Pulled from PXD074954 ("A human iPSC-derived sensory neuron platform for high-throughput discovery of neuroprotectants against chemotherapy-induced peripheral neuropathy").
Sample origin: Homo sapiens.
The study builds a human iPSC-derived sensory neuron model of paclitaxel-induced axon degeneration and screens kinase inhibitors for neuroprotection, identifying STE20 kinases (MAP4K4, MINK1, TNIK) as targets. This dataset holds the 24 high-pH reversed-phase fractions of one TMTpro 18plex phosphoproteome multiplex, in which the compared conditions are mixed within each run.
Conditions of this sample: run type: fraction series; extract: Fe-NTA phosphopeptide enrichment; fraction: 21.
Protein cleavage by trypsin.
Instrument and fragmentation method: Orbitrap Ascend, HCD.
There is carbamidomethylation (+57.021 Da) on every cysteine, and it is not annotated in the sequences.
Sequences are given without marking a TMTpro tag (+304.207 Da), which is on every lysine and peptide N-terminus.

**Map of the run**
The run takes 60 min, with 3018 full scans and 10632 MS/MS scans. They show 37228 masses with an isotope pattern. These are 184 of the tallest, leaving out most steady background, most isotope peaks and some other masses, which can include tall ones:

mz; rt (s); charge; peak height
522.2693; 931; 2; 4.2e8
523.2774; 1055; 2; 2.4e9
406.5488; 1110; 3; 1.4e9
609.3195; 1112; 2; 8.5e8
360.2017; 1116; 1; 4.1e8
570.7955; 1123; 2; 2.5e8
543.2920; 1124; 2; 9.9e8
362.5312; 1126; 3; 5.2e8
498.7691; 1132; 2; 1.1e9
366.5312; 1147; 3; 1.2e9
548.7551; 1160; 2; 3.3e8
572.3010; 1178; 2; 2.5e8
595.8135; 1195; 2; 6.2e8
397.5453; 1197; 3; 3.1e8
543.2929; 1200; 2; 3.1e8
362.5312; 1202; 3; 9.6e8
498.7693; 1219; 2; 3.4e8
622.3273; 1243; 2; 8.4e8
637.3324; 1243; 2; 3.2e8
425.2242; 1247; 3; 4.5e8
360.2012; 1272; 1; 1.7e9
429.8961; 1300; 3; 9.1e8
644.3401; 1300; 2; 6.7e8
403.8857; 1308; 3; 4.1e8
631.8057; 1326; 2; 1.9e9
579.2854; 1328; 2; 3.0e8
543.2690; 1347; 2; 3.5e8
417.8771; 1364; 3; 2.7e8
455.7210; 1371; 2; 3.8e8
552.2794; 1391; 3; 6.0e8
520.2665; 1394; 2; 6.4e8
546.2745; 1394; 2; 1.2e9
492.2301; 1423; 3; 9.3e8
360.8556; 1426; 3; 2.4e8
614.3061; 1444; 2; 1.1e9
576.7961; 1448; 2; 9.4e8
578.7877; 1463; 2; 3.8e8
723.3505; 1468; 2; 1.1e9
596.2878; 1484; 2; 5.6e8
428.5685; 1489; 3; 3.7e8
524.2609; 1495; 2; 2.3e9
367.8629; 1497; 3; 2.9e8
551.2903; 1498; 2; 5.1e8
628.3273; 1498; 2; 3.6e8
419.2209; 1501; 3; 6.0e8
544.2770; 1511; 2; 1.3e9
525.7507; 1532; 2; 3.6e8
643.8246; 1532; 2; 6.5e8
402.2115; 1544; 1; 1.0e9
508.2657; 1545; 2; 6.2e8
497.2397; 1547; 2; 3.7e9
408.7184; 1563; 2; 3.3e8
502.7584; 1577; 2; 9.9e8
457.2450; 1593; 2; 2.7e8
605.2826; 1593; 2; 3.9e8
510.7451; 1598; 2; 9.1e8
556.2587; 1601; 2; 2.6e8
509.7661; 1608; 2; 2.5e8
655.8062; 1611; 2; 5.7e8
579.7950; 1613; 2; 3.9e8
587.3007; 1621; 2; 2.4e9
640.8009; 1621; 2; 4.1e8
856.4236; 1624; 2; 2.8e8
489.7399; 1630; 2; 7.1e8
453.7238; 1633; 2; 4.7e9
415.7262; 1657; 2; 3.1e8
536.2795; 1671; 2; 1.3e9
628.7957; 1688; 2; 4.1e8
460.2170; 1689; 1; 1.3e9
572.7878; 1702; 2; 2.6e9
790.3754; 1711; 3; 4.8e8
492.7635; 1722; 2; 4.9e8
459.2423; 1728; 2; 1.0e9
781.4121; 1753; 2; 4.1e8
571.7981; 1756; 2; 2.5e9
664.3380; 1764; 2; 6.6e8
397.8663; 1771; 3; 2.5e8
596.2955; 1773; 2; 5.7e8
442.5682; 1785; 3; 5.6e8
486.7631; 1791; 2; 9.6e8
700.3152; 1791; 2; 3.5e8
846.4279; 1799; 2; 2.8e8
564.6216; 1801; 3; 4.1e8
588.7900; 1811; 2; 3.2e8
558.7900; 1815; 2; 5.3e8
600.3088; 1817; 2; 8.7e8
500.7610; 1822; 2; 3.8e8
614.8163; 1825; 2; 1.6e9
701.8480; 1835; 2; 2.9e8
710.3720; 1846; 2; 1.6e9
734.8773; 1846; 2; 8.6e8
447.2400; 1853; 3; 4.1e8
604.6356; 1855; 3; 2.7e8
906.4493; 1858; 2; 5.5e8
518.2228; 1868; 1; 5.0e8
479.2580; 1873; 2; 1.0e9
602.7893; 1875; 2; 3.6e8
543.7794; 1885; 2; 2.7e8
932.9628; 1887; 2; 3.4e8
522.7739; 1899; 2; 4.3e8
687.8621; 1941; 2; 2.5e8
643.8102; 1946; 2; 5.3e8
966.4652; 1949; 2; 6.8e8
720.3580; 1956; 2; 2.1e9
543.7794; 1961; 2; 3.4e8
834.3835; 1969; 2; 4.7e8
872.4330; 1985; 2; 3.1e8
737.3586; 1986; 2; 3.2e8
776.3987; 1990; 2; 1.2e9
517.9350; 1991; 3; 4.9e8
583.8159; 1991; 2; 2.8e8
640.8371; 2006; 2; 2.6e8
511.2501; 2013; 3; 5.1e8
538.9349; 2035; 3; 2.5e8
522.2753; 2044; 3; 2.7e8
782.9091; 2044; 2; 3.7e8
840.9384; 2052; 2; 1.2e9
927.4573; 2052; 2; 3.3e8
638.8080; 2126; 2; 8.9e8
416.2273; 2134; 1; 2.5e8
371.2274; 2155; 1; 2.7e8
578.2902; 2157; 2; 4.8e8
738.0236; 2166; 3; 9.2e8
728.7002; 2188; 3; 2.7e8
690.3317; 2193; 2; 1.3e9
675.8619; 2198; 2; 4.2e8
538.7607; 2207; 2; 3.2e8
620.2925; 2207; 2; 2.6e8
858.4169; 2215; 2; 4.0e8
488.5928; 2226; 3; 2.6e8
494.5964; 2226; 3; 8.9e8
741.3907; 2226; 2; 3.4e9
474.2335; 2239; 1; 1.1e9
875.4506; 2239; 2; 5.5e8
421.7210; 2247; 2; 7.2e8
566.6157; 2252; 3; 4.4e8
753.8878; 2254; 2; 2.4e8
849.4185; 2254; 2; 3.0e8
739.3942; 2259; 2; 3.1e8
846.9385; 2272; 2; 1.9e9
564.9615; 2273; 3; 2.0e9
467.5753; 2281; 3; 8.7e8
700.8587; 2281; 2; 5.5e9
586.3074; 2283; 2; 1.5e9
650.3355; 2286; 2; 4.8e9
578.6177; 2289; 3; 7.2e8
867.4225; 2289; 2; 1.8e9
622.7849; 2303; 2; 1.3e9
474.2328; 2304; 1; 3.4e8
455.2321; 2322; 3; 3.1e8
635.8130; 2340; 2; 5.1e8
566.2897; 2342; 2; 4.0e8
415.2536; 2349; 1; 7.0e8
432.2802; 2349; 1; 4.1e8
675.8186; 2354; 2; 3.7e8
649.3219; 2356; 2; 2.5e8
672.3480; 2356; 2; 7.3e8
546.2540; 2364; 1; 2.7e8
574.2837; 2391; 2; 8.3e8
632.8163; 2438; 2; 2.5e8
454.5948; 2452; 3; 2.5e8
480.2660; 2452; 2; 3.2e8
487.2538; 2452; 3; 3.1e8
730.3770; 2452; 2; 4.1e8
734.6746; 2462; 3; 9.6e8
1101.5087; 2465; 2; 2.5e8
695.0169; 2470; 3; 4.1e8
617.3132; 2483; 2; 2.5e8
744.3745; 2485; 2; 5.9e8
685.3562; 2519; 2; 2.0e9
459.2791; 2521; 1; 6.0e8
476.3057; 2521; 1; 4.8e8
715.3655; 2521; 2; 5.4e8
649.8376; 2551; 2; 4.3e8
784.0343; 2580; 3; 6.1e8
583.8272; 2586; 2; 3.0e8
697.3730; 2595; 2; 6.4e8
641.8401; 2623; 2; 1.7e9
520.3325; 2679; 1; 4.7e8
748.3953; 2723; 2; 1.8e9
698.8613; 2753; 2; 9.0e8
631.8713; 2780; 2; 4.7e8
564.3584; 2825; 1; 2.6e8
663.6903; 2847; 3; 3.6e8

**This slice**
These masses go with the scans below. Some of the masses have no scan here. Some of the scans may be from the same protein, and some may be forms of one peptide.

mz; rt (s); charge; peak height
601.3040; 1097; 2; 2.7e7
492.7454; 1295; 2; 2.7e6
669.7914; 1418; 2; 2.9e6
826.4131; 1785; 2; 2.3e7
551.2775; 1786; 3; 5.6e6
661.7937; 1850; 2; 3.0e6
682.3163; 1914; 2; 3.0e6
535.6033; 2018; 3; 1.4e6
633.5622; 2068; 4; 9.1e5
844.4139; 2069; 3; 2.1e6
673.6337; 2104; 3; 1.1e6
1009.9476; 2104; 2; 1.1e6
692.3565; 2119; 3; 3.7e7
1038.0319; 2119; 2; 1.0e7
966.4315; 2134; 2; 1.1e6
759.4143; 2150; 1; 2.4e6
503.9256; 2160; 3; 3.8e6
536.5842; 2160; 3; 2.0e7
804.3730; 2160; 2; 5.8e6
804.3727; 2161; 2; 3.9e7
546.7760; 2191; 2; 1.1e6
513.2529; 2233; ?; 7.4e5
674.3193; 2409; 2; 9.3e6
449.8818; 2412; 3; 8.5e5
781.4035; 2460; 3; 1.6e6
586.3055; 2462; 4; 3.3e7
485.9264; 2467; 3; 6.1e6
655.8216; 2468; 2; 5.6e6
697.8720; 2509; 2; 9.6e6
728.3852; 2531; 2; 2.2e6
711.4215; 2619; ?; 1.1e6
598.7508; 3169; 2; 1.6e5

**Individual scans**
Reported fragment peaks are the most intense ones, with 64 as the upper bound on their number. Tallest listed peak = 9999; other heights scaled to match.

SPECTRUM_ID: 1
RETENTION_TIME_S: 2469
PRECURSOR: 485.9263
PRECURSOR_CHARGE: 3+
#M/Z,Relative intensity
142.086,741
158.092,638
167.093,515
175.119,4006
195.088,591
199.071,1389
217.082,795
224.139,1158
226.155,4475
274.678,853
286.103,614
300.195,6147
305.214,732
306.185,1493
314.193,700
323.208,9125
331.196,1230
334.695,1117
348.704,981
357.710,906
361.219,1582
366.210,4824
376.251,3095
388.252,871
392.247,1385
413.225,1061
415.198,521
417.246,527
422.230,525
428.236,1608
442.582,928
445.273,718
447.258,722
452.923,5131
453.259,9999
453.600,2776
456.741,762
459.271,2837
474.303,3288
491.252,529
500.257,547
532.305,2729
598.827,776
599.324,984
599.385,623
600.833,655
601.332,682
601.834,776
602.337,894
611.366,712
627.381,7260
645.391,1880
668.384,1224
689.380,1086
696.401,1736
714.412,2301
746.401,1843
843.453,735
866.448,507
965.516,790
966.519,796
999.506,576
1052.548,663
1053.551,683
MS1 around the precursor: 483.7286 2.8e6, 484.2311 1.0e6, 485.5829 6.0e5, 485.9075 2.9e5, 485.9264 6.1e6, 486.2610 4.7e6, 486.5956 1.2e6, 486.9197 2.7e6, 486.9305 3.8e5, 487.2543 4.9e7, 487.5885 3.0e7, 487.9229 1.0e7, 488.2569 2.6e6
Matched peaks: 175.119: y1+ +R, 417.246: y3+ +LE, 627.381: y5+ +PL, 314.193: y5++, 392.247: b1+ +S, 274.678: b2++ +R, 415.198: b4++ +NS[Phospho], 158.092: y1-NH3+, 696.401: y6-H3PO4+, 348.704: y6-H3PO4++, 366.210: b4-H3PO4++, 305.214: tag ion
Likeliest peptide: SRNS[Phospho]PLLER (strong, 95%)
Protein: Serine/threonine-protein kinase MARK2 (MARK2, Q7KZI7)

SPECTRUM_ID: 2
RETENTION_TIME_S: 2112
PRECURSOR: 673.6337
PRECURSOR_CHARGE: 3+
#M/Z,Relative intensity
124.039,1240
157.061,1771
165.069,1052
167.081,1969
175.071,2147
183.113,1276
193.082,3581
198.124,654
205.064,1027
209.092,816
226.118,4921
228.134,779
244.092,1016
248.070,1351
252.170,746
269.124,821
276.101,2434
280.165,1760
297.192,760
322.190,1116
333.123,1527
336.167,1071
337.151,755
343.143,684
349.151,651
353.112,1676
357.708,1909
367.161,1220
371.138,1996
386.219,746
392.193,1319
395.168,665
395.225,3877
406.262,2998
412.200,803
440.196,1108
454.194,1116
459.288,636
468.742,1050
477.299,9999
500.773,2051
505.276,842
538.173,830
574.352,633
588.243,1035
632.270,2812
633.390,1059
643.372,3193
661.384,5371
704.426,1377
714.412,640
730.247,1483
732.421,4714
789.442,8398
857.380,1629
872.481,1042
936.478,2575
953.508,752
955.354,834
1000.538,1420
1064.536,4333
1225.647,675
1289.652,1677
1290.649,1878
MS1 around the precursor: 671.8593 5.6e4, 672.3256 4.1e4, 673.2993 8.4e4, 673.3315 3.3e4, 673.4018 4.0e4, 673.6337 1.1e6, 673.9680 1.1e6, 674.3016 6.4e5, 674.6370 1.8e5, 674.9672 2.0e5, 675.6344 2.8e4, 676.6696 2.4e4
Matched peaks: 193.082: y2+ +SS, 353.112: y3+ +C, 730.247: y6+ +PS[Phospho]L, 955.354: y8+ +PQ, 406.262: b1+ +T, 477.299: b2+ +A, 574.352: b3+ +P, 661.384: b4+ +S, 732.421: b5+ +A, 789.442: b6+ +G, 936.478: b7+ +M[Oxidation], 1064.536: b8+ +Q, 1289.652: b10+ +PQ, 175.071: y2-H2O+, 632.270: y6-H3PO4+, 857.380: y8-H3PO4+, 459.288: b2-H2O+, 643.372: b4-H2O+, 714.412: b5-H2O+, 872.481: b7-CH4SO+, 1000.538: b8-CH4SO+, 1225.647: b10-CH4SO+, 633.390: a4+, 704.426: a5+, 198.124: internal-QP-CO, 205.064: internal-GM[Oxidation], 226.118: internal-QP, 248.070: internal-CS, 276.101: internal-M[Oxidation]Q, 333.123: internal-GM[Oxidation]Q, 538.173: internal-PS[Phospho]LC, 588.243: internal-PSAGM[Oxidation]Q, 1290.649: b10+ isotope
Likeliest peptide: TAPSAGM[Oxidation]QPQPS[Phospho]LCSS (very strong, 98%)
Protein: Calcium/calmodulin-dependent protein kinase type II subunit gamma (CAMK2G, Q13555)

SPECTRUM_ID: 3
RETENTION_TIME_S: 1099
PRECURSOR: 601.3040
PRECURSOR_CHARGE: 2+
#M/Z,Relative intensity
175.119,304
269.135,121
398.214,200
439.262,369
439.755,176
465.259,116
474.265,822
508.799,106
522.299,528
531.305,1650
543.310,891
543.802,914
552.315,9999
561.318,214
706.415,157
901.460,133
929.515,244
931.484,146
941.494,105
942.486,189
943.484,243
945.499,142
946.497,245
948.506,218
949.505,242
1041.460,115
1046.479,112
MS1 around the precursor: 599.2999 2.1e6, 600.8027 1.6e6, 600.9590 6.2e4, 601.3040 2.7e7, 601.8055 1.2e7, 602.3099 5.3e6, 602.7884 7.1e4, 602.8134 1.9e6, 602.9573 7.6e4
Matched peaks: nothing assigned
Likeliest peptide: not identified

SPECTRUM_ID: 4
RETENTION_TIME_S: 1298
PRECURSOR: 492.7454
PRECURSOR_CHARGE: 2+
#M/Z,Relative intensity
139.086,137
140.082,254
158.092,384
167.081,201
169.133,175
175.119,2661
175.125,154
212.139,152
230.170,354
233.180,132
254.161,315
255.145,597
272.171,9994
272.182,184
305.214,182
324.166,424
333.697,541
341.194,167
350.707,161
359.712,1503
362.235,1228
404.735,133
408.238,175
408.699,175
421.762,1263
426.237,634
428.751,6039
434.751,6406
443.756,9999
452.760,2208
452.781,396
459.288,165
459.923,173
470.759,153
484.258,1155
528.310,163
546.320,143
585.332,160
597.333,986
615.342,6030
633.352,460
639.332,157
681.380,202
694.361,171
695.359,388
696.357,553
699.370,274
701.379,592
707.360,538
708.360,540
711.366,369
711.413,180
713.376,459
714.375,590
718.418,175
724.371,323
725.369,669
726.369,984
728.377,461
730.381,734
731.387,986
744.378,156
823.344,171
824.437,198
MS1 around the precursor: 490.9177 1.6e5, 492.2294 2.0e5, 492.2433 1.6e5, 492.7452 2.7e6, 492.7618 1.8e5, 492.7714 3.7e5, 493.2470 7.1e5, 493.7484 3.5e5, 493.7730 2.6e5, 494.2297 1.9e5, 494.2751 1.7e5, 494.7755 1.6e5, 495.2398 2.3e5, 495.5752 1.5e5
Matched peaks: nothing assigned
Likeliest peptide: no peptide assigned

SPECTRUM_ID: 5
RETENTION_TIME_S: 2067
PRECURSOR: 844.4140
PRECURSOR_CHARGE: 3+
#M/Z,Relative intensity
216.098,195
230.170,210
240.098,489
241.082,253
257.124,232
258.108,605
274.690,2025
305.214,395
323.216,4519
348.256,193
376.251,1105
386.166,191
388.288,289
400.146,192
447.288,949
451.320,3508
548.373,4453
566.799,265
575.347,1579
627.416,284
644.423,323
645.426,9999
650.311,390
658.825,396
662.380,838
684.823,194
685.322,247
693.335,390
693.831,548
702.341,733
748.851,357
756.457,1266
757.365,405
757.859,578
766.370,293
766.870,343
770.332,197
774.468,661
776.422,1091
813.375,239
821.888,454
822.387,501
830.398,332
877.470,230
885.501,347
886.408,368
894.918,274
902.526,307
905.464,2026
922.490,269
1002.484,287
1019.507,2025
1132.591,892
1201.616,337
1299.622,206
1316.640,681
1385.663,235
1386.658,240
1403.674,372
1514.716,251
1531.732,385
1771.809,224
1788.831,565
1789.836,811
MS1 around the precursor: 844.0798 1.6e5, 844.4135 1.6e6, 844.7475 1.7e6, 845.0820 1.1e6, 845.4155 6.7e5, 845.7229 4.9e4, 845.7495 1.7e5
Matched peaks: 451.320: y1+ +K, 548.373: y2+ +P, 274.690: y2++, 645.426: y3+ +P, 323.216: y3++, 774.468: y4+ +E, 902.526: y5+ +Q, 376.251: b1+ +A, 447.288: b2+ +A, 575.347: b3+ +Q, 662.380: b4+ +S, 776.422: b5+ +N, 905.464: b6+ +E, 1019.507: b7+ +N, 1132.591: b8+ +L, 627.416: y3-H2O+, 756.457: y4-H2O+, 885.501: y5-NH3+, 1002.484: b7-NH3+, 1201.616: b9-H3PO4+, 1316.640: b10-H3PO4+, 1403.674: b11-H3PO4+, 1531.732: b12-H3PO4+, 1788.831: b14-H3PO4+, 348.256: a1+, 877.470: a6+, 216.098: internal-QS, 240.098: internal-QE-H2O, 257.124: internal-QQ, 258.108: internal-QE, 386.166: internal-QQE, 305.214: tag ion, 1789.836: b14-H3PO4+ isotope
Likeliest peptide: AAQSNENLS[Phospho]DSQQEPPK (strong, 95%)
Protein: YLP motif-containing protein 1 (YLPM1, P49750)

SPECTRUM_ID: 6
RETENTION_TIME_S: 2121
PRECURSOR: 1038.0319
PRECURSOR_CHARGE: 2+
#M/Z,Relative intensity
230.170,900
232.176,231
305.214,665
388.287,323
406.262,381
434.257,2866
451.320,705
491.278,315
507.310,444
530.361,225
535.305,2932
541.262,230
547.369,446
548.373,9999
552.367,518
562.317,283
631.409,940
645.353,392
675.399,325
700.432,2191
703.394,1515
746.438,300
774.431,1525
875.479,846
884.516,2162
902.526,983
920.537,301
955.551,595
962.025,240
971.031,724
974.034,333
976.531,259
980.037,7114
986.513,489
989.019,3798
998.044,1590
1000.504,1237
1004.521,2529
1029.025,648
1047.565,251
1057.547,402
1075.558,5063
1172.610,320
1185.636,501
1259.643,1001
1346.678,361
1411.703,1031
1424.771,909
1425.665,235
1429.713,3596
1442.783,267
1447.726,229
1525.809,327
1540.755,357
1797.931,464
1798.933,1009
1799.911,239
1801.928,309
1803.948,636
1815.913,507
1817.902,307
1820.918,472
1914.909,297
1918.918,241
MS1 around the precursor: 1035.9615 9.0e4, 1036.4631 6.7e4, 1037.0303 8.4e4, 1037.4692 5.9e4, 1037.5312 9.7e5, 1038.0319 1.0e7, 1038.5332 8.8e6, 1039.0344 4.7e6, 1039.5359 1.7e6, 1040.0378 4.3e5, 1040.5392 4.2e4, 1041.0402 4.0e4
Matched peaks: 451.320: y1+ +K, 548.373: y2+ +P, 1000.504: y6+, 1540.755: y12+, 434.257: b1+ +E, 535.305: b2+ +T, 703.394: b4+ +PA, 774.431: b5+ +A, 875.479: b6+ +T, 1004.521: b7+ +E, 1075.558: b8+ +A, 1172.610: b9+ +P, 1259.643: b10+ +S, 1346.678: b11+ +S, 530.361: y2-H2O+, 631.409: y3-H3PO4+, 902.526: y6-H3PO4+, 1442.783: y12-H3PO4+, 986.513: b7-H2O+, 1057.547: b8-H2O+, 1429.713: b12-H3PO4+, 406.262: a1+, 507.310: a2+, 675.399: a4+, 746.438: a5+, 976.531: a7+, 1047.565: a8+, 1029.025: parent-H2O++, 541.262: internal-PAATEA, 305.214: tag ion
Likeliest peptide: ETPAATEAPSST[Phospho]PK (very strong, 99%)
Protein: Brain acid soluble protein 1 (BASP1, P80723)

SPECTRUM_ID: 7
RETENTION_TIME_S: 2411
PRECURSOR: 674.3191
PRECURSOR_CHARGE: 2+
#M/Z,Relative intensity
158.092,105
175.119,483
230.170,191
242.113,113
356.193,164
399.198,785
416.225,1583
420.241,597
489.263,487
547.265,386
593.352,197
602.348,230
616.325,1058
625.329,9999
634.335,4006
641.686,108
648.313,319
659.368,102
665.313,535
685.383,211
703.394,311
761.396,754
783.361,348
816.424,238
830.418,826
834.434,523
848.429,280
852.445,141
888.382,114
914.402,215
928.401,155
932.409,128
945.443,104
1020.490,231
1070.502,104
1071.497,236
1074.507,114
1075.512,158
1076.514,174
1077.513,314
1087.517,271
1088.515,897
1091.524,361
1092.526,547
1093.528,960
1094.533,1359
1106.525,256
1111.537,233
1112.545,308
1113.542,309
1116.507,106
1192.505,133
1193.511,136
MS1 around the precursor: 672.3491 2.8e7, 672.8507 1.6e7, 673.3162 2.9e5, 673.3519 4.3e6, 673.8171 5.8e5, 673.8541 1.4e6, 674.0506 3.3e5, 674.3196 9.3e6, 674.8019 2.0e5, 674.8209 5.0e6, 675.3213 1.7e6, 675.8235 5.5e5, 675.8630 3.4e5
Matched peaks: 175.119: y1+ +R, 416.225: y4+ +PGS, 547.265: y5+ +M, 648.313: y6+ +T, 761.396: y7+ +L, 928.401: y8+ +S[Phospho], 420.241: b1+ +D, 932.409: b5+, 158.092: y1-NH3+, 399.198: y4-NH3+, 830.418: y8-H3PO4+, 489.263: b2-H3PO4+, 602.348: b3-H3PO4+, 703.394: b4-H3PO4+, 783.361: b4-H2O+, 834.434: b5-H3PO4+, 914.402: b5-H2O+, 625.329: parent-H3PO4++, 665.313: parent-H2O++, 242.113: internal-PGS
Likeliest peptide: DS[Phospho]LTMPGSR (very strong, 99%)
Protein: Serine/threonine-protein kinase MARK2 (MARK2, Q7KZI7)

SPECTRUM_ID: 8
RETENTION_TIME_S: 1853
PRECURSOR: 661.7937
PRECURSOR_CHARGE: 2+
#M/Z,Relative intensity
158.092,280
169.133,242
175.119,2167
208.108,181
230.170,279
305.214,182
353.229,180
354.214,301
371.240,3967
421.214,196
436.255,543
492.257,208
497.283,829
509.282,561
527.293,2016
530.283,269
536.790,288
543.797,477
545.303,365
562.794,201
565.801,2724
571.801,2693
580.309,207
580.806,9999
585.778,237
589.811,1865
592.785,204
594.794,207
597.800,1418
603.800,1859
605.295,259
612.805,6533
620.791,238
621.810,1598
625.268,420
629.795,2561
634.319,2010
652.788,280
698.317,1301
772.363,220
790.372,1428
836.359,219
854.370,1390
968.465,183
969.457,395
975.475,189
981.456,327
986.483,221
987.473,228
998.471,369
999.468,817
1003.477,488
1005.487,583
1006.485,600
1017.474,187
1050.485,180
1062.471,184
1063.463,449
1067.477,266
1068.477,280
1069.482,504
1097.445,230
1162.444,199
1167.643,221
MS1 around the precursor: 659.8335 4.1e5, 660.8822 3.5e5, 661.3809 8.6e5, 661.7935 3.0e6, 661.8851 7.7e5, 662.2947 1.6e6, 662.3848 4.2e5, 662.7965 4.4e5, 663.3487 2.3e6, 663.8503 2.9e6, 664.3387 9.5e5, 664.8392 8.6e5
Matched peaks: 175.119: y1+ +R, 371.240: y3+ +PV, 625.268: y5+ +SS[Phospho], 436.255: b1+ +M, 698.317: b3+ +M[Oxidation]D, 158.092: y1-NH3+, 353.229: y3-H2O+, 354.214: y3-NH3+, 527.293: y5-H3PO4+, 634.319: b3-CH4SO+, 854.370: b5-H3PO4+, 1050.485: b7-H3PO4+, 612.805: parent-H3PO4++, 629.795: parent-CH4SO++, 652.788: parent-H2O++, 305.214: tag ion
Likeliest peptide: MM[Oxidation]DSS[Phospho]PVR (strong, 90%)
Protein: Tyrosine-protein phosphatase non-receptor type 21 (PTPN21, Q16825)

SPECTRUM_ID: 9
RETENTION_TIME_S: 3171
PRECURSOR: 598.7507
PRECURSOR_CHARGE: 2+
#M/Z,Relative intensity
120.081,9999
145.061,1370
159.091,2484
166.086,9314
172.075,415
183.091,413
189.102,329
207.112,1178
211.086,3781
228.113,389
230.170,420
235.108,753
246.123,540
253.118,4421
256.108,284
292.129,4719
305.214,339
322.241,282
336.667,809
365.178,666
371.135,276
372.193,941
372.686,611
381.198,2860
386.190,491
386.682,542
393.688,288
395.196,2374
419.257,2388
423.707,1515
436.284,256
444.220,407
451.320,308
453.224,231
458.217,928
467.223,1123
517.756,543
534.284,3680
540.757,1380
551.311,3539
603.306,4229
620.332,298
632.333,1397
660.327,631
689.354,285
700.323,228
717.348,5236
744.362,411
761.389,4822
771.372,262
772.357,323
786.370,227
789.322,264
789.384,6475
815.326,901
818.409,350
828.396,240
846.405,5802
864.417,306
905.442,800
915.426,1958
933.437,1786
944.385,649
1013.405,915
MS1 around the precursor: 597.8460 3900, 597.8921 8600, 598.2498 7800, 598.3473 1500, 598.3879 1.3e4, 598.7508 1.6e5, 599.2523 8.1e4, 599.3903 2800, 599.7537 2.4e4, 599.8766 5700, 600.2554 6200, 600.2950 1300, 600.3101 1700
Matched peaks: 166.086: y1+ +F, 253.118: y2+ +S, 419.257: b1+ +N, 534.284: b2+ +D, 944.385: b5+ +S[Phospho]WG, 235.108: y2-H2O+, 292.129: y3-H2O+, 603.306: b3-H3PO4+, 789.384: b4-H3PO4+, 846.405: b5-H3PO4+, 933.437: b6-H3PO4+, 1013.405: b6-H2O+, 145.061: internal-GS, 120.081: immonium F, 159.091: immonium W, 305.214: tag ion
Likeliest peptide: NDS[Phospho]WGSF (very strong, 99%)
Protein: FMR1-interacting protein NUFIP2 (NUFIP2, Q7Z417)

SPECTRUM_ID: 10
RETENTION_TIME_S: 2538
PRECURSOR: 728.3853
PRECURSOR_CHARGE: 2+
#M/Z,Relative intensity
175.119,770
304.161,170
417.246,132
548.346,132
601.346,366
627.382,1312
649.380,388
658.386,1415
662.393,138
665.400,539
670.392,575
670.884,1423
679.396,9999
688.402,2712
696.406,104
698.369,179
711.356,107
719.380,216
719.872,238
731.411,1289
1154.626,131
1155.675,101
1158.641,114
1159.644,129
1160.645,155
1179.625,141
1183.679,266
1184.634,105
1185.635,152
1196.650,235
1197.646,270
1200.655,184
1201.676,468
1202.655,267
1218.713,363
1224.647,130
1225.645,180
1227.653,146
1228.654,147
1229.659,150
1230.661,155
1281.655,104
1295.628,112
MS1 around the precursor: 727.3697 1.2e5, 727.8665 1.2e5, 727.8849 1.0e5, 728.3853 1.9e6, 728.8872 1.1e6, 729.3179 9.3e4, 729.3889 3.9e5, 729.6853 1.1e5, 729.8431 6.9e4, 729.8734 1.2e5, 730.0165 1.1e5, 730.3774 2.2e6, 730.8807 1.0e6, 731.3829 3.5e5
The same neutral mass as scan 1, at another charge. The peaks in common include scan 1's y1+, y3+ and y5+.
Matched peaks: 175.119: y1+ +R, 304.161: y2+ +E, 417.246: y3+ +L, 627.382: y5+ +PL, 548.346: b2+ +SR, 662.393: b3+ +N, 1281.655: b8+, 696.406: y6-H3PO4+, 731.411: b4-H3PO4+, 1183.679: b8-H3PO4+, 679.396: parent-H3PO4++, 719.380: parent-H2O++, 719.872: parent-NH3++
Likeliest peptide: SRNS[Phospho]PLLER (very strong, 99%)
Protein: Serine/threonine-protein kinase MARK2 (MARK2, Q7KZI7)

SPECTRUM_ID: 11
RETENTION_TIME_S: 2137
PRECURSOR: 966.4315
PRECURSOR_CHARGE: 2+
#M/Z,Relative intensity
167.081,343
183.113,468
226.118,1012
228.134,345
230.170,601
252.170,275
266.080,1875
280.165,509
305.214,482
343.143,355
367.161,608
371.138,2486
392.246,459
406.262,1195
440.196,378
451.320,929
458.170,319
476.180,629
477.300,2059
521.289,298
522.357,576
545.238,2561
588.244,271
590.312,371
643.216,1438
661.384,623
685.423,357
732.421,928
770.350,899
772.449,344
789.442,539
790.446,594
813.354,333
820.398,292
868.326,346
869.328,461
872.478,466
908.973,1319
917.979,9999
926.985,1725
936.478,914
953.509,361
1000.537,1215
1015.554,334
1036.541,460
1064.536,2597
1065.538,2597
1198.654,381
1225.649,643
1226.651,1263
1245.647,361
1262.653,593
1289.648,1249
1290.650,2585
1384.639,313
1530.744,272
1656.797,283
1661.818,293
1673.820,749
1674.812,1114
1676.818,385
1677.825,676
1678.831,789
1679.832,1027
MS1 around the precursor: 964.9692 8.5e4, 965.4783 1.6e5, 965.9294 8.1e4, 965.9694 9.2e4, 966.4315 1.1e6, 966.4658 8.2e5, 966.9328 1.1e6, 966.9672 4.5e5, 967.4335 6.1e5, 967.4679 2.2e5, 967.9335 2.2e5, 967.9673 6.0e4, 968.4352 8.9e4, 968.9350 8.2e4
Relative to scan 2, the neutral mass is about 87.03 Da lighter. Recurring here: scan 2's b1+, b2+, b4+, b5+, b6+, b7+, b8+ and b10+. Moved by the same mass: that scan's y3+ to 266.080 (y2+ here), y6+ to 643.216 (y5+ here), y8+ to 868.326 (y7+ here).
Matched peaks: 266.080: y2+ +CS, 643.216: y5+ +PS[Phospho]L, 868.326: y7+ +PQ, 406.262: b1+ +T, 477.300: b2+ +A, 661.384: b4+ +PS, 732.421: b5+ +A, 789.442: b6+ +G, 936.478: b7+ +M[Oxidation], 1064.536: b8+ +Q, 1289.648: b10+ +PQ, 545.238: y5-H3PO4+, 770.350: y7-H3PO4+, 872.478: b7-CH4SO+, 1000.537: b8-CH4SO+, 1225.649: b10-CH4SO+, 1036.541: a8+, 588.244: internal-PSAGM[Oxidation]Q, 305.214: tag ion, 1065.538: b8+ isotope
Likeliest peptide: TAPSAGM[Oxidation]QPQPS[Phospho]LCS (strong, 90%); alternatively TAPSAGM[Oxidation]QPQPSLCS[Phospho] (very weak, 5%)
The doubt is over which residue is modified.
Protein: Calcium/calmodulin-dependent protein kinase type II subunit gamma (CAMK2G, Q13555)

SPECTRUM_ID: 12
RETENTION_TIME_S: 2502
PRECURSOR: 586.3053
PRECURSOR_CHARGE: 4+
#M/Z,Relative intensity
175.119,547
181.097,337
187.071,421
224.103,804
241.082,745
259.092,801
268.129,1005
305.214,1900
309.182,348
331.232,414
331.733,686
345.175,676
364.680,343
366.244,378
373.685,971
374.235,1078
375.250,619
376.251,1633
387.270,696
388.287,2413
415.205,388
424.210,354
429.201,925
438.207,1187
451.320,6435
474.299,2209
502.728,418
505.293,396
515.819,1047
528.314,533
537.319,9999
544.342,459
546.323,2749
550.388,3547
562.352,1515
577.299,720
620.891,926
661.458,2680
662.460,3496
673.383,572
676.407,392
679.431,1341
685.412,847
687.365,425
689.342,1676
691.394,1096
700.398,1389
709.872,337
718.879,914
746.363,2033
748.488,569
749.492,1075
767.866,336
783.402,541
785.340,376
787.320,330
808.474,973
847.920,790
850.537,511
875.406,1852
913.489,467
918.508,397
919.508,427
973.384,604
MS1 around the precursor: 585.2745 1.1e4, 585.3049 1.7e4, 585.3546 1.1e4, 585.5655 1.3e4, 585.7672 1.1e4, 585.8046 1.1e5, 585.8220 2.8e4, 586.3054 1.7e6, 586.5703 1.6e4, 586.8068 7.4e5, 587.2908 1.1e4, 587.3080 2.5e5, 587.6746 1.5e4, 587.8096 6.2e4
Matched peaks: 451.320: y1+ +K, 550.388: y2+ +V, 679.431: y3+ +E, 808.474: y4+ +E, 620.891: y5++ +K, 685.412: y6++ +E, 376.251: b1+ +A, 505.293: b2+ +E, 787.320: b4+ +S[Phospho]D, 973.384: b6+ +GE, 767.866: b8++ +EK, 676.407: y6-H2O++, 689.342: b4-H3PO4+, 746.363: b5-H3PO4+, 875.406: b6-H3PO4+, 718.879: b8-H3PO4++, 783.402: b9-H3PO4++, 847.920: b10-H3PO4++, 673.383: internal-EEK-H2O, 691.394: internal-EEK, 305.214: tag ion
Likeliest peptide: AES[Phospho]DGEEKEEVK (very strong, 99%)
Protein: Small subunit processome component 20 homolog (UTP20, O75691)

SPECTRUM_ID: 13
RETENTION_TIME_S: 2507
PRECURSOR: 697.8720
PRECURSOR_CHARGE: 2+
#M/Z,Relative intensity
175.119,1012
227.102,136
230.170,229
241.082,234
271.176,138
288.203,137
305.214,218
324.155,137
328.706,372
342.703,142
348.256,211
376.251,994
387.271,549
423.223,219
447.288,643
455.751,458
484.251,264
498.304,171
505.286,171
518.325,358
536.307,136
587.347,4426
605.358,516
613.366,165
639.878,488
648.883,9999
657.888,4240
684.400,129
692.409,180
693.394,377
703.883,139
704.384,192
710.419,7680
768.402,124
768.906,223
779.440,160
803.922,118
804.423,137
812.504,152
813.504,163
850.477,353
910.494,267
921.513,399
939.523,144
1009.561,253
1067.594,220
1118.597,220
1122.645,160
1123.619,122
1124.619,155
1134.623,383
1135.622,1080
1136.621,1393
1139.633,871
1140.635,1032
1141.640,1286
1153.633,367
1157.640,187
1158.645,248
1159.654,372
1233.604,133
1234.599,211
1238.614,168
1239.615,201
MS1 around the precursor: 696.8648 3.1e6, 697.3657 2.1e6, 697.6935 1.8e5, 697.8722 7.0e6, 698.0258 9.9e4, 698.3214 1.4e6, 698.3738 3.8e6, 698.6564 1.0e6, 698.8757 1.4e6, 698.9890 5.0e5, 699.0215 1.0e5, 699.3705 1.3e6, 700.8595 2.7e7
Matched peaks: 175.119: y1+ +R, 288.203: y2+ +I, 387.271: y3+ +V, 613.366: y5+ +PE, 710.419: y6+ +P, 376.251: b1+ +A, 447.288: b2+ +A, 518.325: b3+ +A, 271.176: y2-NH3+, 498.304: y4-H2O+, 692.409: y6-H2O+, 693.394: y6-NH3+, 779.440: y7-H3PO4+, 850.477: y8-H3PO4+, 921.513: y9-H3PO4+, 587.347: b4-H3PO4+, 684.400: b5-H3PO4+, 910.494: b7-H3PO4+, 1009.561: b8-H3PO4+, 1122.645: b9-H3PO4+, 348.256: a1+, 648.883: parent-H3PO4++, 227.102: internal-PE, 324.155: internal-PPE, 423.223: internal-PPEV, 536.307: internal-PPEVI, 305.214: tag ion
Likeliest peptide: AAAS[Phospho]PPEVIR (very strong, 99%)
Protein: Peroxisome biogenesis factor 10 (PEX10, O60683)

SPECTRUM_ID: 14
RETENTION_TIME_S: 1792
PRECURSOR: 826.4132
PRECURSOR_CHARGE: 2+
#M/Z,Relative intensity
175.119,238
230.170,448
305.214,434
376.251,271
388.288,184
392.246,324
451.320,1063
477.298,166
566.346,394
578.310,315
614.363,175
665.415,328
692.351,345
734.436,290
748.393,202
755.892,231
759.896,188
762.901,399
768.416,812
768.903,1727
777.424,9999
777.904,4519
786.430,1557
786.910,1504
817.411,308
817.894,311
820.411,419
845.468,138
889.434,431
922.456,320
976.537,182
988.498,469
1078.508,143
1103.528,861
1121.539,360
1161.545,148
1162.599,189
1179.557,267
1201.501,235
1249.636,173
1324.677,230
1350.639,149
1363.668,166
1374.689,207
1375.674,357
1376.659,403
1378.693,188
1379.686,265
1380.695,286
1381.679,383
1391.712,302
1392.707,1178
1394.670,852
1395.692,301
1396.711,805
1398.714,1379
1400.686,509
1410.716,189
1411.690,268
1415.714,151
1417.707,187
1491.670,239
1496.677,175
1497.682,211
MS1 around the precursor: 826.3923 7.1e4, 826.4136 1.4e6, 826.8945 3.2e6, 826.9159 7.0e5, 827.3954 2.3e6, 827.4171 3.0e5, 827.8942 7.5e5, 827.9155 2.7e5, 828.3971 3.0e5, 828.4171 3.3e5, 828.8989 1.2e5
Matched peaks: 451.320: y1+ +K, 566.346: y2+ +D, 665.415: y3+ +V, 392.246: b1+ +S, 578.310: b3+ +GE, 692.351: b4+ +N, 820.411: b5+ +Q, 1201.501: b8+ +S[Phospho]VD, 734.436: y4-H3PO4+, 976.537: y6-H3PO4+, 1162.599: y8-H3PO4+, 889.434: b6-H3PO4+, 988.498: b7-H3PO4+, 1103.528: b8-H3PO4+, 777.424: parent-H3PO4++, 817.411: parent-H2O++, 817.894: parent-NH3++, 305.214: tag ion
Likeliest peptide: SGENQS[Phospho]VDK (strong, 95%)
Protein: FMR1-interacting protein NUFIP2 (NUFIP2, Q7Z417)

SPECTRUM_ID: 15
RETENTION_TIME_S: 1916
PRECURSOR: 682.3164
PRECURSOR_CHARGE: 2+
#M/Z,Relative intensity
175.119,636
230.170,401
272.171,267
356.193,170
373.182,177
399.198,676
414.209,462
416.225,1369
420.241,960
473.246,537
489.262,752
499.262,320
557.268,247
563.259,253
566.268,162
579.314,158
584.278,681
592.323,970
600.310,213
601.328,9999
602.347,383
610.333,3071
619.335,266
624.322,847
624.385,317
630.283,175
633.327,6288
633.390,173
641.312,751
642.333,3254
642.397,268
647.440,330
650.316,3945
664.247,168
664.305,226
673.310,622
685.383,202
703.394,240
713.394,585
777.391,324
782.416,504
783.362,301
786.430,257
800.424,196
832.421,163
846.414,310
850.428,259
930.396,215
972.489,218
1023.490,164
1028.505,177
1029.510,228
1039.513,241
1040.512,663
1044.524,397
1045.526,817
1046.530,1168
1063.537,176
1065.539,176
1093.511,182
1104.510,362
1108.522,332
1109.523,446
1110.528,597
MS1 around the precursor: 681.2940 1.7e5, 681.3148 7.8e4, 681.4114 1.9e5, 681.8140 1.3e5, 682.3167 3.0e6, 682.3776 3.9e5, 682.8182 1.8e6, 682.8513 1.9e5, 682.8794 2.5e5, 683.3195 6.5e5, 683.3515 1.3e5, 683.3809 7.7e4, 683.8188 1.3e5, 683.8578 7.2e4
Against scan 7, this peptide measures about 15.99 Da heavier. Shared peaks include that scan's b1+, y1+ and y4+. Shifted by that mass: that scan's y5+ to 563.259, y6+ to 664.305, y7+ to 777.391.
Matched peaks: 175.119: y1+ +R, 416.225: y4+ +PGS, 563.259: y5+ +M[Oxidation], 664.305: y6+ +T, 777.391: y7+ +L, 420.241: b1+ +D, 399.198: y4-NH3+, 499.262: y5-CH4SO+, 600.310: y6-CH4SO+, 713.394: y7-CH4SO+, 846.414: y8-H3PO4+, 489.262: b2-H3PO4+, 602.347: b3-H3PO4+, 703.394: b4-H3PO4+, 783.362: b4-H2O+, 850.428: b5-H3PO4+, 930.396: b5-H2O+, 633.327: parent-H3PO4++, 650.316: parent-CH4SO++, 673.310: parent-H2O++
Likeliest peptide: DS[Phospho]LTM[Oxidation]PGSR (very strong, 99%)
Protein: Serine/threonine-protein kinase MARK2 (MARK2, Q7KZI7)

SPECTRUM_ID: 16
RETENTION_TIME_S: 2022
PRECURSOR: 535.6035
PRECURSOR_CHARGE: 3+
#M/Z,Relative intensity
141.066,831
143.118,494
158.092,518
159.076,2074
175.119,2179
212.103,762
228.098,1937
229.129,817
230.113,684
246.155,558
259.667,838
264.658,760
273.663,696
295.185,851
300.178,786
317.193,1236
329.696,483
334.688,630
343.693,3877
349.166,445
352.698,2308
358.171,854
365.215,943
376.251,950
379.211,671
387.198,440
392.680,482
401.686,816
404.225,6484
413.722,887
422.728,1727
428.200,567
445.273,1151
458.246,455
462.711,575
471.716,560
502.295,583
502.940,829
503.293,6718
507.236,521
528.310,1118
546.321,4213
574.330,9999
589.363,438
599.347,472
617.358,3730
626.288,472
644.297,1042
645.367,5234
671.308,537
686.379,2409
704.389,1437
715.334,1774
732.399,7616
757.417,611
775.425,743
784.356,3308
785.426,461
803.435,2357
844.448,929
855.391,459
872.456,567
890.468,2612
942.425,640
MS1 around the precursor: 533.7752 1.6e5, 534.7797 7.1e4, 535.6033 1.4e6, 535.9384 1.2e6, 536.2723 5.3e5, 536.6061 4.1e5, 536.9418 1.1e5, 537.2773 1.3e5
Matched peaks: 175.119: y1+ +R, 246.155: y2+ +A, 317.193: y3+ +A, 404.225: y4+ +S, 503.293: y5+ +V, 574.330: y6+ +A, 645.367: y7+ +A, 732.399: y8+ +S, 803.435: y9+ +A, 890.468: y10+ +S, 376.251: b1+ +A, 644.297: b3+ +S[Phospho]T, 715.334: b4+ +A, 158.092: y1-NH3+, 229.129: y2-NH3+, 387.198: y4-NH3+, 785.426: y9-H2O+, 872.456: y10-H2O+, 445.273: b2-H3PO4+, 546.321: b3-H3PO4+, 626.288: b3-H2O+, 617.358: b4-H3PO4+, 704.389: b5-H3PO4+, 784.356: b5-H2O+, 775.425: b6-H3PO4+, 855.391: b6-H2O+, 942.425: b7-H2O+, 502.940: parent-H3PO4+++, 141.066: internal-AS-H2O, 159.076: internal-AS, 212.103: internal-ASA-H2O, 230.113: internal-ASA
Likeliest peptide: AS[Phospho]TASASAAVSAAR (strong, 95%)
Protein: Serine/threonine-protein kinase MARK2 (MARK2, Q7KZI7)

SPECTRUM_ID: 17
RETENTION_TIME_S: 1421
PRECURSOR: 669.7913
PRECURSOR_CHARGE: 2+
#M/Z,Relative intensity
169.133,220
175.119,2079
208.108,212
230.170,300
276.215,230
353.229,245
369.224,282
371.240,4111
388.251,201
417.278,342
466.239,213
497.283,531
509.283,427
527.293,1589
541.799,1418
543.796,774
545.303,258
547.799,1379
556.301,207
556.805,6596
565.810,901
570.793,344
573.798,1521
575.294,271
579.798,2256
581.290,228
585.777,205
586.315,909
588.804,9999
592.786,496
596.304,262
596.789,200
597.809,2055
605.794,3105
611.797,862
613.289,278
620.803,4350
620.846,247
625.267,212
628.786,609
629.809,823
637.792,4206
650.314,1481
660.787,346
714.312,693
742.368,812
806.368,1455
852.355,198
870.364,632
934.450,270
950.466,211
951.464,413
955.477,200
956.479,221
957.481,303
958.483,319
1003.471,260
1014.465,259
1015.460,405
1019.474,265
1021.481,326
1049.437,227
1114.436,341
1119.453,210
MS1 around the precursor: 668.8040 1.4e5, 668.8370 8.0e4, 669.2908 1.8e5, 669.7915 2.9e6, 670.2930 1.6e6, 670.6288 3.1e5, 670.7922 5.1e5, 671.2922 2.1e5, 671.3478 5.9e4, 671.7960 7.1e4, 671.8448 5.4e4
Against scan 8, this peptide measures about 16.00 Da heavier. The peaks in common include that scan's y1+, y3+ and y5+. Moved by the same mass: scan 8's b3+ to 714.312.
Matched peaks: 175.119: y1+ +R, 371.240: y3+ +PV, 625.267: y5+ +SS[Phospho], 714.312: b3+ +M[Oxidation]M[Oxidation]D, 353.229: y3-H2O+, 527.293: y5-H3PO4+, 650.314: b3-CH4SO+, 870.364: b5-H3PO4+, 620.803: parent-H3PO4++, 637.792: parent-CH4SO++, 660.787: parent-H2O++
Likeliest peptide: M[Oxidation]M[Oxidation]DSS[Phospho]PVR (strong, 85%)
Protein: Tyrosine-protein phosphatase non-receptor type 21 (PTPN21, Q16825)

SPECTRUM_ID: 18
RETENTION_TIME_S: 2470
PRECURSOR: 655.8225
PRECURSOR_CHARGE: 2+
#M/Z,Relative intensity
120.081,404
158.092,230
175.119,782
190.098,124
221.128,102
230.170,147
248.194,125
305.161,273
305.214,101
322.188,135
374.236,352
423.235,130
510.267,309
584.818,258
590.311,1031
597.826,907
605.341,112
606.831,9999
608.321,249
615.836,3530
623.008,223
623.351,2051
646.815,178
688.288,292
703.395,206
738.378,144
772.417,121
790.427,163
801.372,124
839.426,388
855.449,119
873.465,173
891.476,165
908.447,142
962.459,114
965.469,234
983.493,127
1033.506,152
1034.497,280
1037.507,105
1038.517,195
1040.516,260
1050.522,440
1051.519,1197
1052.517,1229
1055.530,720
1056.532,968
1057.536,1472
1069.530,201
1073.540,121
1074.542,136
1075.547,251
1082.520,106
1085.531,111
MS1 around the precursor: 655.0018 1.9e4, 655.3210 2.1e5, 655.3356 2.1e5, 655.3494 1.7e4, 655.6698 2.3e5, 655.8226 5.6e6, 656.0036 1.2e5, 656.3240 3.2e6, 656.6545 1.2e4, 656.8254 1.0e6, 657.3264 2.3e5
Matched peaks: 175.119: y1+ +R, 322.188: y2+ +F, 423.235: y3+ +T, 510.267: y4+ +S, 623.351: y5+ +I, 738.378: y6+ +D, 839.426: y7+ +T, 688.288: b3+ +S[Phospho]TD, 801.372: b4+ +I, 158.092: y1-NH3+, 305.161: y2-NH3+, 605.341: y5-H2O+, 590.311: b3-H3PO4+, 703.395: b4-H3PO4+, 790.427: b5-H3PO4+, 891.476: b6-H3PO4+, 606.831: parent-H3PO4++, 646.815: parent-H2O++, 120.081: immonium F, 305.214: tag ion
Likeliest peptide: S[Phospho]TDISTFR (very strong, 98%)
Protein: GH3 domain-containing protein (GHDC, Q8N2G8)

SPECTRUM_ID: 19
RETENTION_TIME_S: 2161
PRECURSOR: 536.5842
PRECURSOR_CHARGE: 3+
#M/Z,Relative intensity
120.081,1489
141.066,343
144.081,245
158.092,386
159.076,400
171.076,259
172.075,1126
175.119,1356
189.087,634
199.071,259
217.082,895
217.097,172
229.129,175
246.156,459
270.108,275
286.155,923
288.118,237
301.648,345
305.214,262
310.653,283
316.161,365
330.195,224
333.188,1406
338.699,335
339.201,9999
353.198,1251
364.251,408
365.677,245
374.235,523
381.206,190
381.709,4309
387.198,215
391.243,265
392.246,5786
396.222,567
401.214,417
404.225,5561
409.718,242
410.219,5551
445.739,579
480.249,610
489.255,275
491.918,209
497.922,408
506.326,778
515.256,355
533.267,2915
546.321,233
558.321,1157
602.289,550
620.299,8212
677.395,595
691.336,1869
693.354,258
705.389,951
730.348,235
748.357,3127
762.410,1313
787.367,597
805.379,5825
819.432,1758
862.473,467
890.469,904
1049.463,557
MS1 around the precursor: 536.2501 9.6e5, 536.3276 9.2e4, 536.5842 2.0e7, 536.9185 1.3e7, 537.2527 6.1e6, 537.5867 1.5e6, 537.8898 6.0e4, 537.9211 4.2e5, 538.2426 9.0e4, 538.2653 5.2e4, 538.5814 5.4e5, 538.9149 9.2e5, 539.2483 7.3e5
Matched peaks: 175.119: y1+ +R, 246.156: y2+ +A, 333.188: y3+ +S, 404.225: y4+ +A, 533.267: y5+ +E, 620.299: y6+ +S, 310.653: y6++, 691.336: y7+ +A, 748.357: y8+ +G, 805.379: y9+ +G, 392.246: b1+ +S, 158.092: y1-NH3+, 229.129: y2-NH3+, 316.161: y3-NH3+, 387.198: y4-NH3+, 515.256: y5-H2O+, 602.289: y6-H2O+, 301.648: y6-H2O++, 730.348: y8-H2O+, 365.677: y8-H2O++, 787.367: y9-H2O+, 558.321: b3-H3PO4+, 705.389: b4-H3PO4+, 762.410: b5-H3PO4+, 819.432: b6-H3PO4+, 890.469: b7-H3PO4+, 364.251: a1+, 141.066: internal-AS-H2O, 159.076: internal-AS, 189.087: internal-SE-CO, 199.071: internal-SE-H2O, 217.082: internal-SE, 270.108: internal-ASE-H2O, 288.118: internal-ASE, 120.081: immonium F, 305.214: tag ion
Likeliest peptide: SPS[Phospho]FGGASEASAR (strong, 90%); alternatively S[Phospho]PSFGGASEASAR (very weak, 5%)
The doubt is over which residue is modified.
Protein: Trafficking protein particle complex subunit 12 (TRAPPC12, Q8WVT3)

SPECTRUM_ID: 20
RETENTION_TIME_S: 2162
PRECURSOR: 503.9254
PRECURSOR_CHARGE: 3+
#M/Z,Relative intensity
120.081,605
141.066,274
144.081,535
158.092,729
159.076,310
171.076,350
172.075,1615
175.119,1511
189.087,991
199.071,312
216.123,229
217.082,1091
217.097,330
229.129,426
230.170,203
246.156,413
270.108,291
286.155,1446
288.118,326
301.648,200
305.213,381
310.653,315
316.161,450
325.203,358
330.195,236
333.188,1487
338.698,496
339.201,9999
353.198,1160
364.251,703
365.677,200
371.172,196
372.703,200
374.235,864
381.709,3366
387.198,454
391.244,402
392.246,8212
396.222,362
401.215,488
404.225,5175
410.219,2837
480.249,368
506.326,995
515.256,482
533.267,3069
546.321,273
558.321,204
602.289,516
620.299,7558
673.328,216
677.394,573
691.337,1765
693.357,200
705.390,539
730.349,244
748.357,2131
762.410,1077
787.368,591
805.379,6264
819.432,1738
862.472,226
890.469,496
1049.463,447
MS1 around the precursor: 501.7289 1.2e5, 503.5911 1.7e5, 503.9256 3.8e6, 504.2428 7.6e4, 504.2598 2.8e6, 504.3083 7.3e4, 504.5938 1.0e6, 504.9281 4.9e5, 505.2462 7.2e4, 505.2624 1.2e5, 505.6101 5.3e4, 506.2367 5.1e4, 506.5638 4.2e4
Compared with scan 19, the neutral mass is about 97.98 Da lighter. Recurring here: scan 19's y3+, y4+, y5+, y6+, y6++, y7+, y8+ and y9+.
Matched peaks: 175.119: y1+ +R, 246.156: y2+ +A, 333.188: y3+ +S, 404.225: y4+ +A, 533.267: y5+ +E, 620.299: y6+ +S, 310.653: y6++, 691.337: y7+ +A, 748.357: y8+ +G, 805.379: y9+ +G, 392.246: b1+ +S, 558.321: b3+ +PS[Dehydrated], 705.390: b4+ +F, 762.410: b5+ +G, 819.432: b6+ +G, 890.469: b7+ +A, 158.092: y1-NH3+, 229.129: y2-NH3+, 316.161: y3-NH3+, 387.198: y4-NH3+, 515.256: y5-H2O+, 602.289: y6-H2O+, 301.648: y6-H2O++, 673.328: y7-H2O+, 730.349: y8-H2O+, 365.677: y8-H2O++, 787.368: y9-H2O+, 364.251: a1+, 677.394: a4+, 862.472: a7+, 141.066: internal-AS-H2O, 159.076: internal-AS, 189.087: internal-SE-CO, 199.071: internal-SE-H2O, 217.082: internal-SE, 217.097: internal-S[Dehydrated]F, 270.108: internal-ASE-H2O, 288.118: internal-ASE, 371.172: internal-PS[Dehydrated]FG, 120.081: immonium F, 305.213: tag ion
Likeliest peptide: SPS[Dehydrated]FGGASEASAR (strong, 85%)
Protein: Trafficking protein particle complex subunit 12 (TRAPPC12, Q8WVT3)

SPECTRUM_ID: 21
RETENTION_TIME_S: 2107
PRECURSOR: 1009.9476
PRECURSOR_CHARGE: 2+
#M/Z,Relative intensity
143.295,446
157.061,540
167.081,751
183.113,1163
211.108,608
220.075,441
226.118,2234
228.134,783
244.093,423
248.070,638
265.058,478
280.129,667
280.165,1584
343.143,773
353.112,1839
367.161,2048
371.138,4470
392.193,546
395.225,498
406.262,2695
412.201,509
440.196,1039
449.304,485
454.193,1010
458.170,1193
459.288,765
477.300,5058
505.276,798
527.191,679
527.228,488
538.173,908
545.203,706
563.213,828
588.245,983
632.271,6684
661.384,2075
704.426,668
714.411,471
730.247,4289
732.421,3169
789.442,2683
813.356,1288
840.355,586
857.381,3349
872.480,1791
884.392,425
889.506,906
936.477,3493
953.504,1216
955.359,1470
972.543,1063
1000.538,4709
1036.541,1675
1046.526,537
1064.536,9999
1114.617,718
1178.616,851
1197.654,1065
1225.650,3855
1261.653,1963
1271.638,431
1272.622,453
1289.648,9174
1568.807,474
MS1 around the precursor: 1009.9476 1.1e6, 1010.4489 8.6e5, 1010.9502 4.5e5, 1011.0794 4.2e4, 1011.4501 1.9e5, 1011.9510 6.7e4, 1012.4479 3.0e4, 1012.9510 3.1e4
Same neutral mass as scan 2, at another charge and at about the same time. The peaks in common include that scan's b5+, b6+, b7+, b8+, b10+, y3+, y6+ and y8+.
Matched peaks: 353.112: y3+ +CSS, 730.247: y6+ +PS[Phospho]L, 955.359: y8+ +PQ, 406.262: b1+ +T, 477.300: b2+ +A, 661.384: b4+ +PS, 732.421: b5+ +A, 789.442: b6+ +G, 936.477: b7+ +M[Oxidation], 1064.536: b8+ +Q, 1289.648: b10+ +PQ, 632.271: y6-H3PO4+, 857.381: y8-H3PO4+, 459.288: b2-H2O+, 714.411: b5-H2O+, 872.480: b7-CH4SO+, 1000.538: b8-CH4SO+, 1046.526: b8-H2O+, 1225.650: b10-CH4SO+, 1271.638: b10-H2O+, 1272.622: b10-NH3+, 1568.807: b13-H3PO4+, 449.304: a2+, 704.426: a5+, 1036.541: a8+, 1261.653: a10+, 220.075: internal-CS-CO, 226.118: internal-QP, 248.070: internal-CS, 265.058: internal-PS[Phospho], 538.173: internal-PS[Phospho]LC, 588.245: internal-PSAGM[Oxidation]Q
Likeliest peptide: TAPSAGM[Oxidation]QPQPS[Phospho]LCSS (strong, 95%)
Protein: Calcium/calmodulin-dependent protein kinase type II subunit gamma (CAMK2G, Q13555)

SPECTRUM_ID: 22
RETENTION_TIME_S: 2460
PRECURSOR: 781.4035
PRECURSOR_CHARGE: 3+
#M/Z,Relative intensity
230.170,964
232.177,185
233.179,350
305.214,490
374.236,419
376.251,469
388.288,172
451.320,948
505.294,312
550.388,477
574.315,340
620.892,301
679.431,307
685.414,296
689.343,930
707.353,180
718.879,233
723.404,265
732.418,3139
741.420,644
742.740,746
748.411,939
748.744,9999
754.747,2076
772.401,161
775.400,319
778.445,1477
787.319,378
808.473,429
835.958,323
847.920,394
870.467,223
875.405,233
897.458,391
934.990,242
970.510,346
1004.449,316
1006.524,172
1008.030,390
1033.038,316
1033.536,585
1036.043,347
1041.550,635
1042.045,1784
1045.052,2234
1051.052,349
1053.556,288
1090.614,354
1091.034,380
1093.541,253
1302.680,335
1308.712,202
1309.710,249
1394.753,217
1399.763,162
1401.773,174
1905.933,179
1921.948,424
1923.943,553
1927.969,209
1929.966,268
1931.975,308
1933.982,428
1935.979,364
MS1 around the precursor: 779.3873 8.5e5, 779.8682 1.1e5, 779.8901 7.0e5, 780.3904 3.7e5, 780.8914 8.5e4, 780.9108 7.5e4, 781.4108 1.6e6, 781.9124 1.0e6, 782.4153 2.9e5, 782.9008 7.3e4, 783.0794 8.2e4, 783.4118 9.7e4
The same neutral mass as scan 12, in a different charge state. Shared peaks include scan 12's b2+, b4+, y1+, y2+, y3+, y4+, y5++ and y6++.
Matched peaks: 451.320: y1+ +K, 550.388: y2+ +V, 679.431: y3+ +E, 808.473: y4+ +E, 620.892: y5++ +K, 685.414: y6++ +E, 778.445: y8++ +GE, 835.958: y9++ +D, 376.251: b1+ +A, 505.294: b2+ +E, 787.319: b4+ +S[Phospho]D, 741.420: y7-NH3++, 870.467: y10-H3PO4++, 934.990: y11-H3PO4++, 574.315: b3-H3PO4+, 689.343: b4-H3PO4+, 875.405: b6-H3PO4+, 1004.449: b7-H3PO4+, 718.879: b8-H3PO4++, 847.920: b10-H3PO4++, 897.458: b11-H3PO4++, 748.744: parent-H3PO4+++, 775.400: parent-H2O+++, 748.411: internal-GEEK, 305.214: tag ion
Likeliest peptide: AES[Phospho]DGEEKEEVK (very strong, 99%)
Protein: Small subunit processome component 20 homolog (UTP20, O75691)

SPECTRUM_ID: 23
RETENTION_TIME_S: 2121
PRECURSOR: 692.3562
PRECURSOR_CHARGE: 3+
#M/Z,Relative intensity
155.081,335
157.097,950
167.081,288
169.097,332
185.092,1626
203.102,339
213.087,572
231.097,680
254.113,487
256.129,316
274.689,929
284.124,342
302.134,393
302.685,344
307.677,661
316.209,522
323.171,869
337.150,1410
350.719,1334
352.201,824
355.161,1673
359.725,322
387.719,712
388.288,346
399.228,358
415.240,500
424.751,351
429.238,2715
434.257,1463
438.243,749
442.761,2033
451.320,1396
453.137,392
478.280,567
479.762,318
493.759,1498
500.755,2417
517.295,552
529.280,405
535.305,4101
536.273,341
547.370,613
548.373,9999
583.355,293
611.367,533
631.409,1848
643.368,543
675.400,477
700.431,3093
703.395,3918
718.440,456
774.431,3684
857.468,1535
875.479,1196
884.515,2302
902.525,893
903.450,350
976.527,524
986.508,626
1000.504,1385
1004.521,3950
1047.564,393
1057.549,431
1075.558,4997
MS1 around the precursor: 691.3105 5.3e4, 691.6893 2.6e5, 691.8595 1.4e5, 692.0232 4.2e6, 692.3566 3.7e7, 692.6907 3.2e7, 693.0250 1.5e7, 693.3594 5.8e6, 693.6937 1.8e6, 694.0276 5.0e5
Same neutral mass as scan 6, in a different charge state and at about the same time. Recurring here: that scan's b4+, b5+, b6+, b7+, b8+, y1+, y2+ and y6+.
Matched peaks: 451.320: y1+ +K, 548.373: y2+ +P, 274.689: y2++, 903.450: y5+ +SST[Phospho], 1000.504: y6+ +P, 500.755: y6++, 536.273: y7++ +A, 434.257: b1+ +E, 535.305: b2+ +T, 703.395: b4+ +PA, 774.431: b5+ +A, 875.479: b6+ +T, 1004.521: b7+ +E, 1075.558: b8+ +A, 631.409: y3-H3PO4+, 316.209: y3-H3PO4++, 718.440: y4-H3PO4+, 359.725: y4-H3PO4++, 902.525: y6-H3PO4+, 517.295: b2-H2O+, 857.468: b6-H2O+, 986.508: b7-H2O+, 1057.549: b8-H2O+, 675.400: a4+, 976.527: a7+, 1047.564: a8+, 157.097: internal-PS-CO, 167.081: internal-PS-H2O, 169.097: internal-PA, 185.092: internal-PS, 203.102: internal-TE-CO, 213.087: internal-TE-H2O, 231.097: internal-TE, 256.129: internal-APS, 284.124: internal-ATE-H2O, 302.134: internal-ATE, 453.137: internal-PSST[Phospho]
Likeliest peptide: ETPAATEAPSST[Phospho]PK (very strong, 98%)
Protein: Brain acid soluble protein 1 (BASP1, P80723)

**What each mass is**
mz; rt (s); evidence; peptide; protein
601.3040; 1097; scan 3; not assigned; -
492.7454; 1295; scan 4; not assigned; -
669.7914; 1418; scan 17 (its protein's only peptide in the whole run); M[Oxidation]M[Oxidation]DSS[Phospho]PVR; PTPN21 (rests on one peptide)
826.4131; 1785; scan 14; SGENQS[Phospho]VDK; NUFIP2
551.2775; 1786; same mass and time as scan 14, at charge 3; SGENQS[Phospho]VDK; NUFIP2
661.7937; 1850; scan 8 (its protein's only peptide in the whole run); MM[Oxidation]DSS[Phospho]PVR; PTPN21 (rests on one peptide)
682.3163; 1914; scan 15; DS[Phospho]LTM[Oxidation]PGSR; MARK2
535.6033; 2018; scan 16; AS[Phospho]TASASAAVSAAR; MARK2
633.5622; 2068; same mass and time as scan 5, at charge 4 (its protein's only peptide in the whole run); AAQSNENLS[Phospho]DSQQEPPK; YLPM1 (rests on one peptide)
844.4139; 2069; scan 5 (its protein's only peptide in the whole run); AAQSNENLS[Phospho]DSQQEPPK; YLPM1 (rests on one peptide)
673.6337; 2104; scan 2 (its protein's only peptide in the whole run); TAPSAGM[Oxidation]QPQPS[Phospho]LCSS; CAMK2G (rests on one peptide)
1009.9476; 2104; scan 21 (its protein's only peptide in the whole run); TAPSAGM[Oxidation]QPQPS[Phospho]LCSS; CAMK2G (rests on one peptide)
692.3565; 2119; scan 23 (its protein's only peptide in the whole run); ETPAATEAPSST[Phospho]PK; BASP1 (rests on one peptide)
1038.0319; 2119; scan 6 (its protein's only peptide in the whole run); ETPAATEAPSST[Phospho]PK; BASP1 (rests on one peptide)
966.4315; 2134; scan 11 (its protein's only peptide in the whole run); TAPSAGM[Oxidation]QPQPS[Phospho]LCS (site uncertain); CAMK2G (rests on one peptide)
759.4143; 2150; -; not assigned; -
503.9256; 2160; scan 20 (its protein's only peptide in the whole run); SPS[Dehydrated]FGGASEASAR; TRAPPC12 (rests on one peptide)
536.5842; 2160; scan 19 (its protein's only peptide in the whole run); SPS[Phospho]FGGASEASAR (site uncertain); TRAPPC12 (rests on one peptide)
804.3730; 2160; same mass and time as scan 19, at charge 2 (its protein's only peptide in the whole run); SPS[Phospho]FGGASEASAR (site uncertain); TRAPPC12 (rests on one peptide)
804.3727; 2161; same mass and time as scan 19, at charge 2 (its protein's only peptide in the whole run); SPS[Phospho]FGGASEASAR (site uncertain); TRAPPC12 (rests on one peptide)
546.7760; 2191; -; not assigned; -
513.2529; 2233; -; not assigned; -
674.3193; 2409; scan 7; DS[Phospho]LTMPGSR; MARK2
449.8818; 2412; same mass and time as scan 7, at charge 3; DS[Phospho]LTMPGSR; MARK2
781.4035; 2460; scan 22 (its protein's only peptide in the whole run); AES[Phospho]DGEEKEEVK; UTP20 (rests on one peptide)
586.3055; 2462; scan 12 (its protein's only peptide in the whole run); AES[Phospho]DGEEKEEVK; UTP20 (rests on one peptide)
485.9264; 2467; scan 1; SRNS[Phospho]PLLER; MARK2
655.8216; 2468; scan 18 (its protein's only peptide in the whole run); S[Phospho]TDISTFR; GHDC (rests on one peptide)
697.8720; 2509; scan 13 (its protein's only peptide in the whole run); AAAS[Phospho]PPEVIR; PEX10 (rests on one peptide)
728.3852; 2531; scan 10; SRNS[Phospho]PLLER; MARK2
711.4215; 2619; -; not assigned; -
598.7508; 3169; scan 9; NDS[Phospho]WGSF; NUFIP2

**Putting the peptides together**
- Scans 1, 7, 10, 15 and 16: 3 peptides of Serine/threonine-protein kinase MARK2 (MARK2, Q7KZI7). These scans cover residues 483-491 and 504-526 of its 788 residues.
- Scans 2, 11 and 21: 2 peptides of Calcium/calmodulin-dependent protein kinase type II subunit gamma (CAMK2G, Q13555). These scans cover residues 408-423 of its 558 residues.
- Scans 9 and 14: 2 peptides of FMR1-interacting protein NUFIP2 (NUFIP2, Q7Z417). These scans cover residues 172-180 and 650-656 of its 695 residues.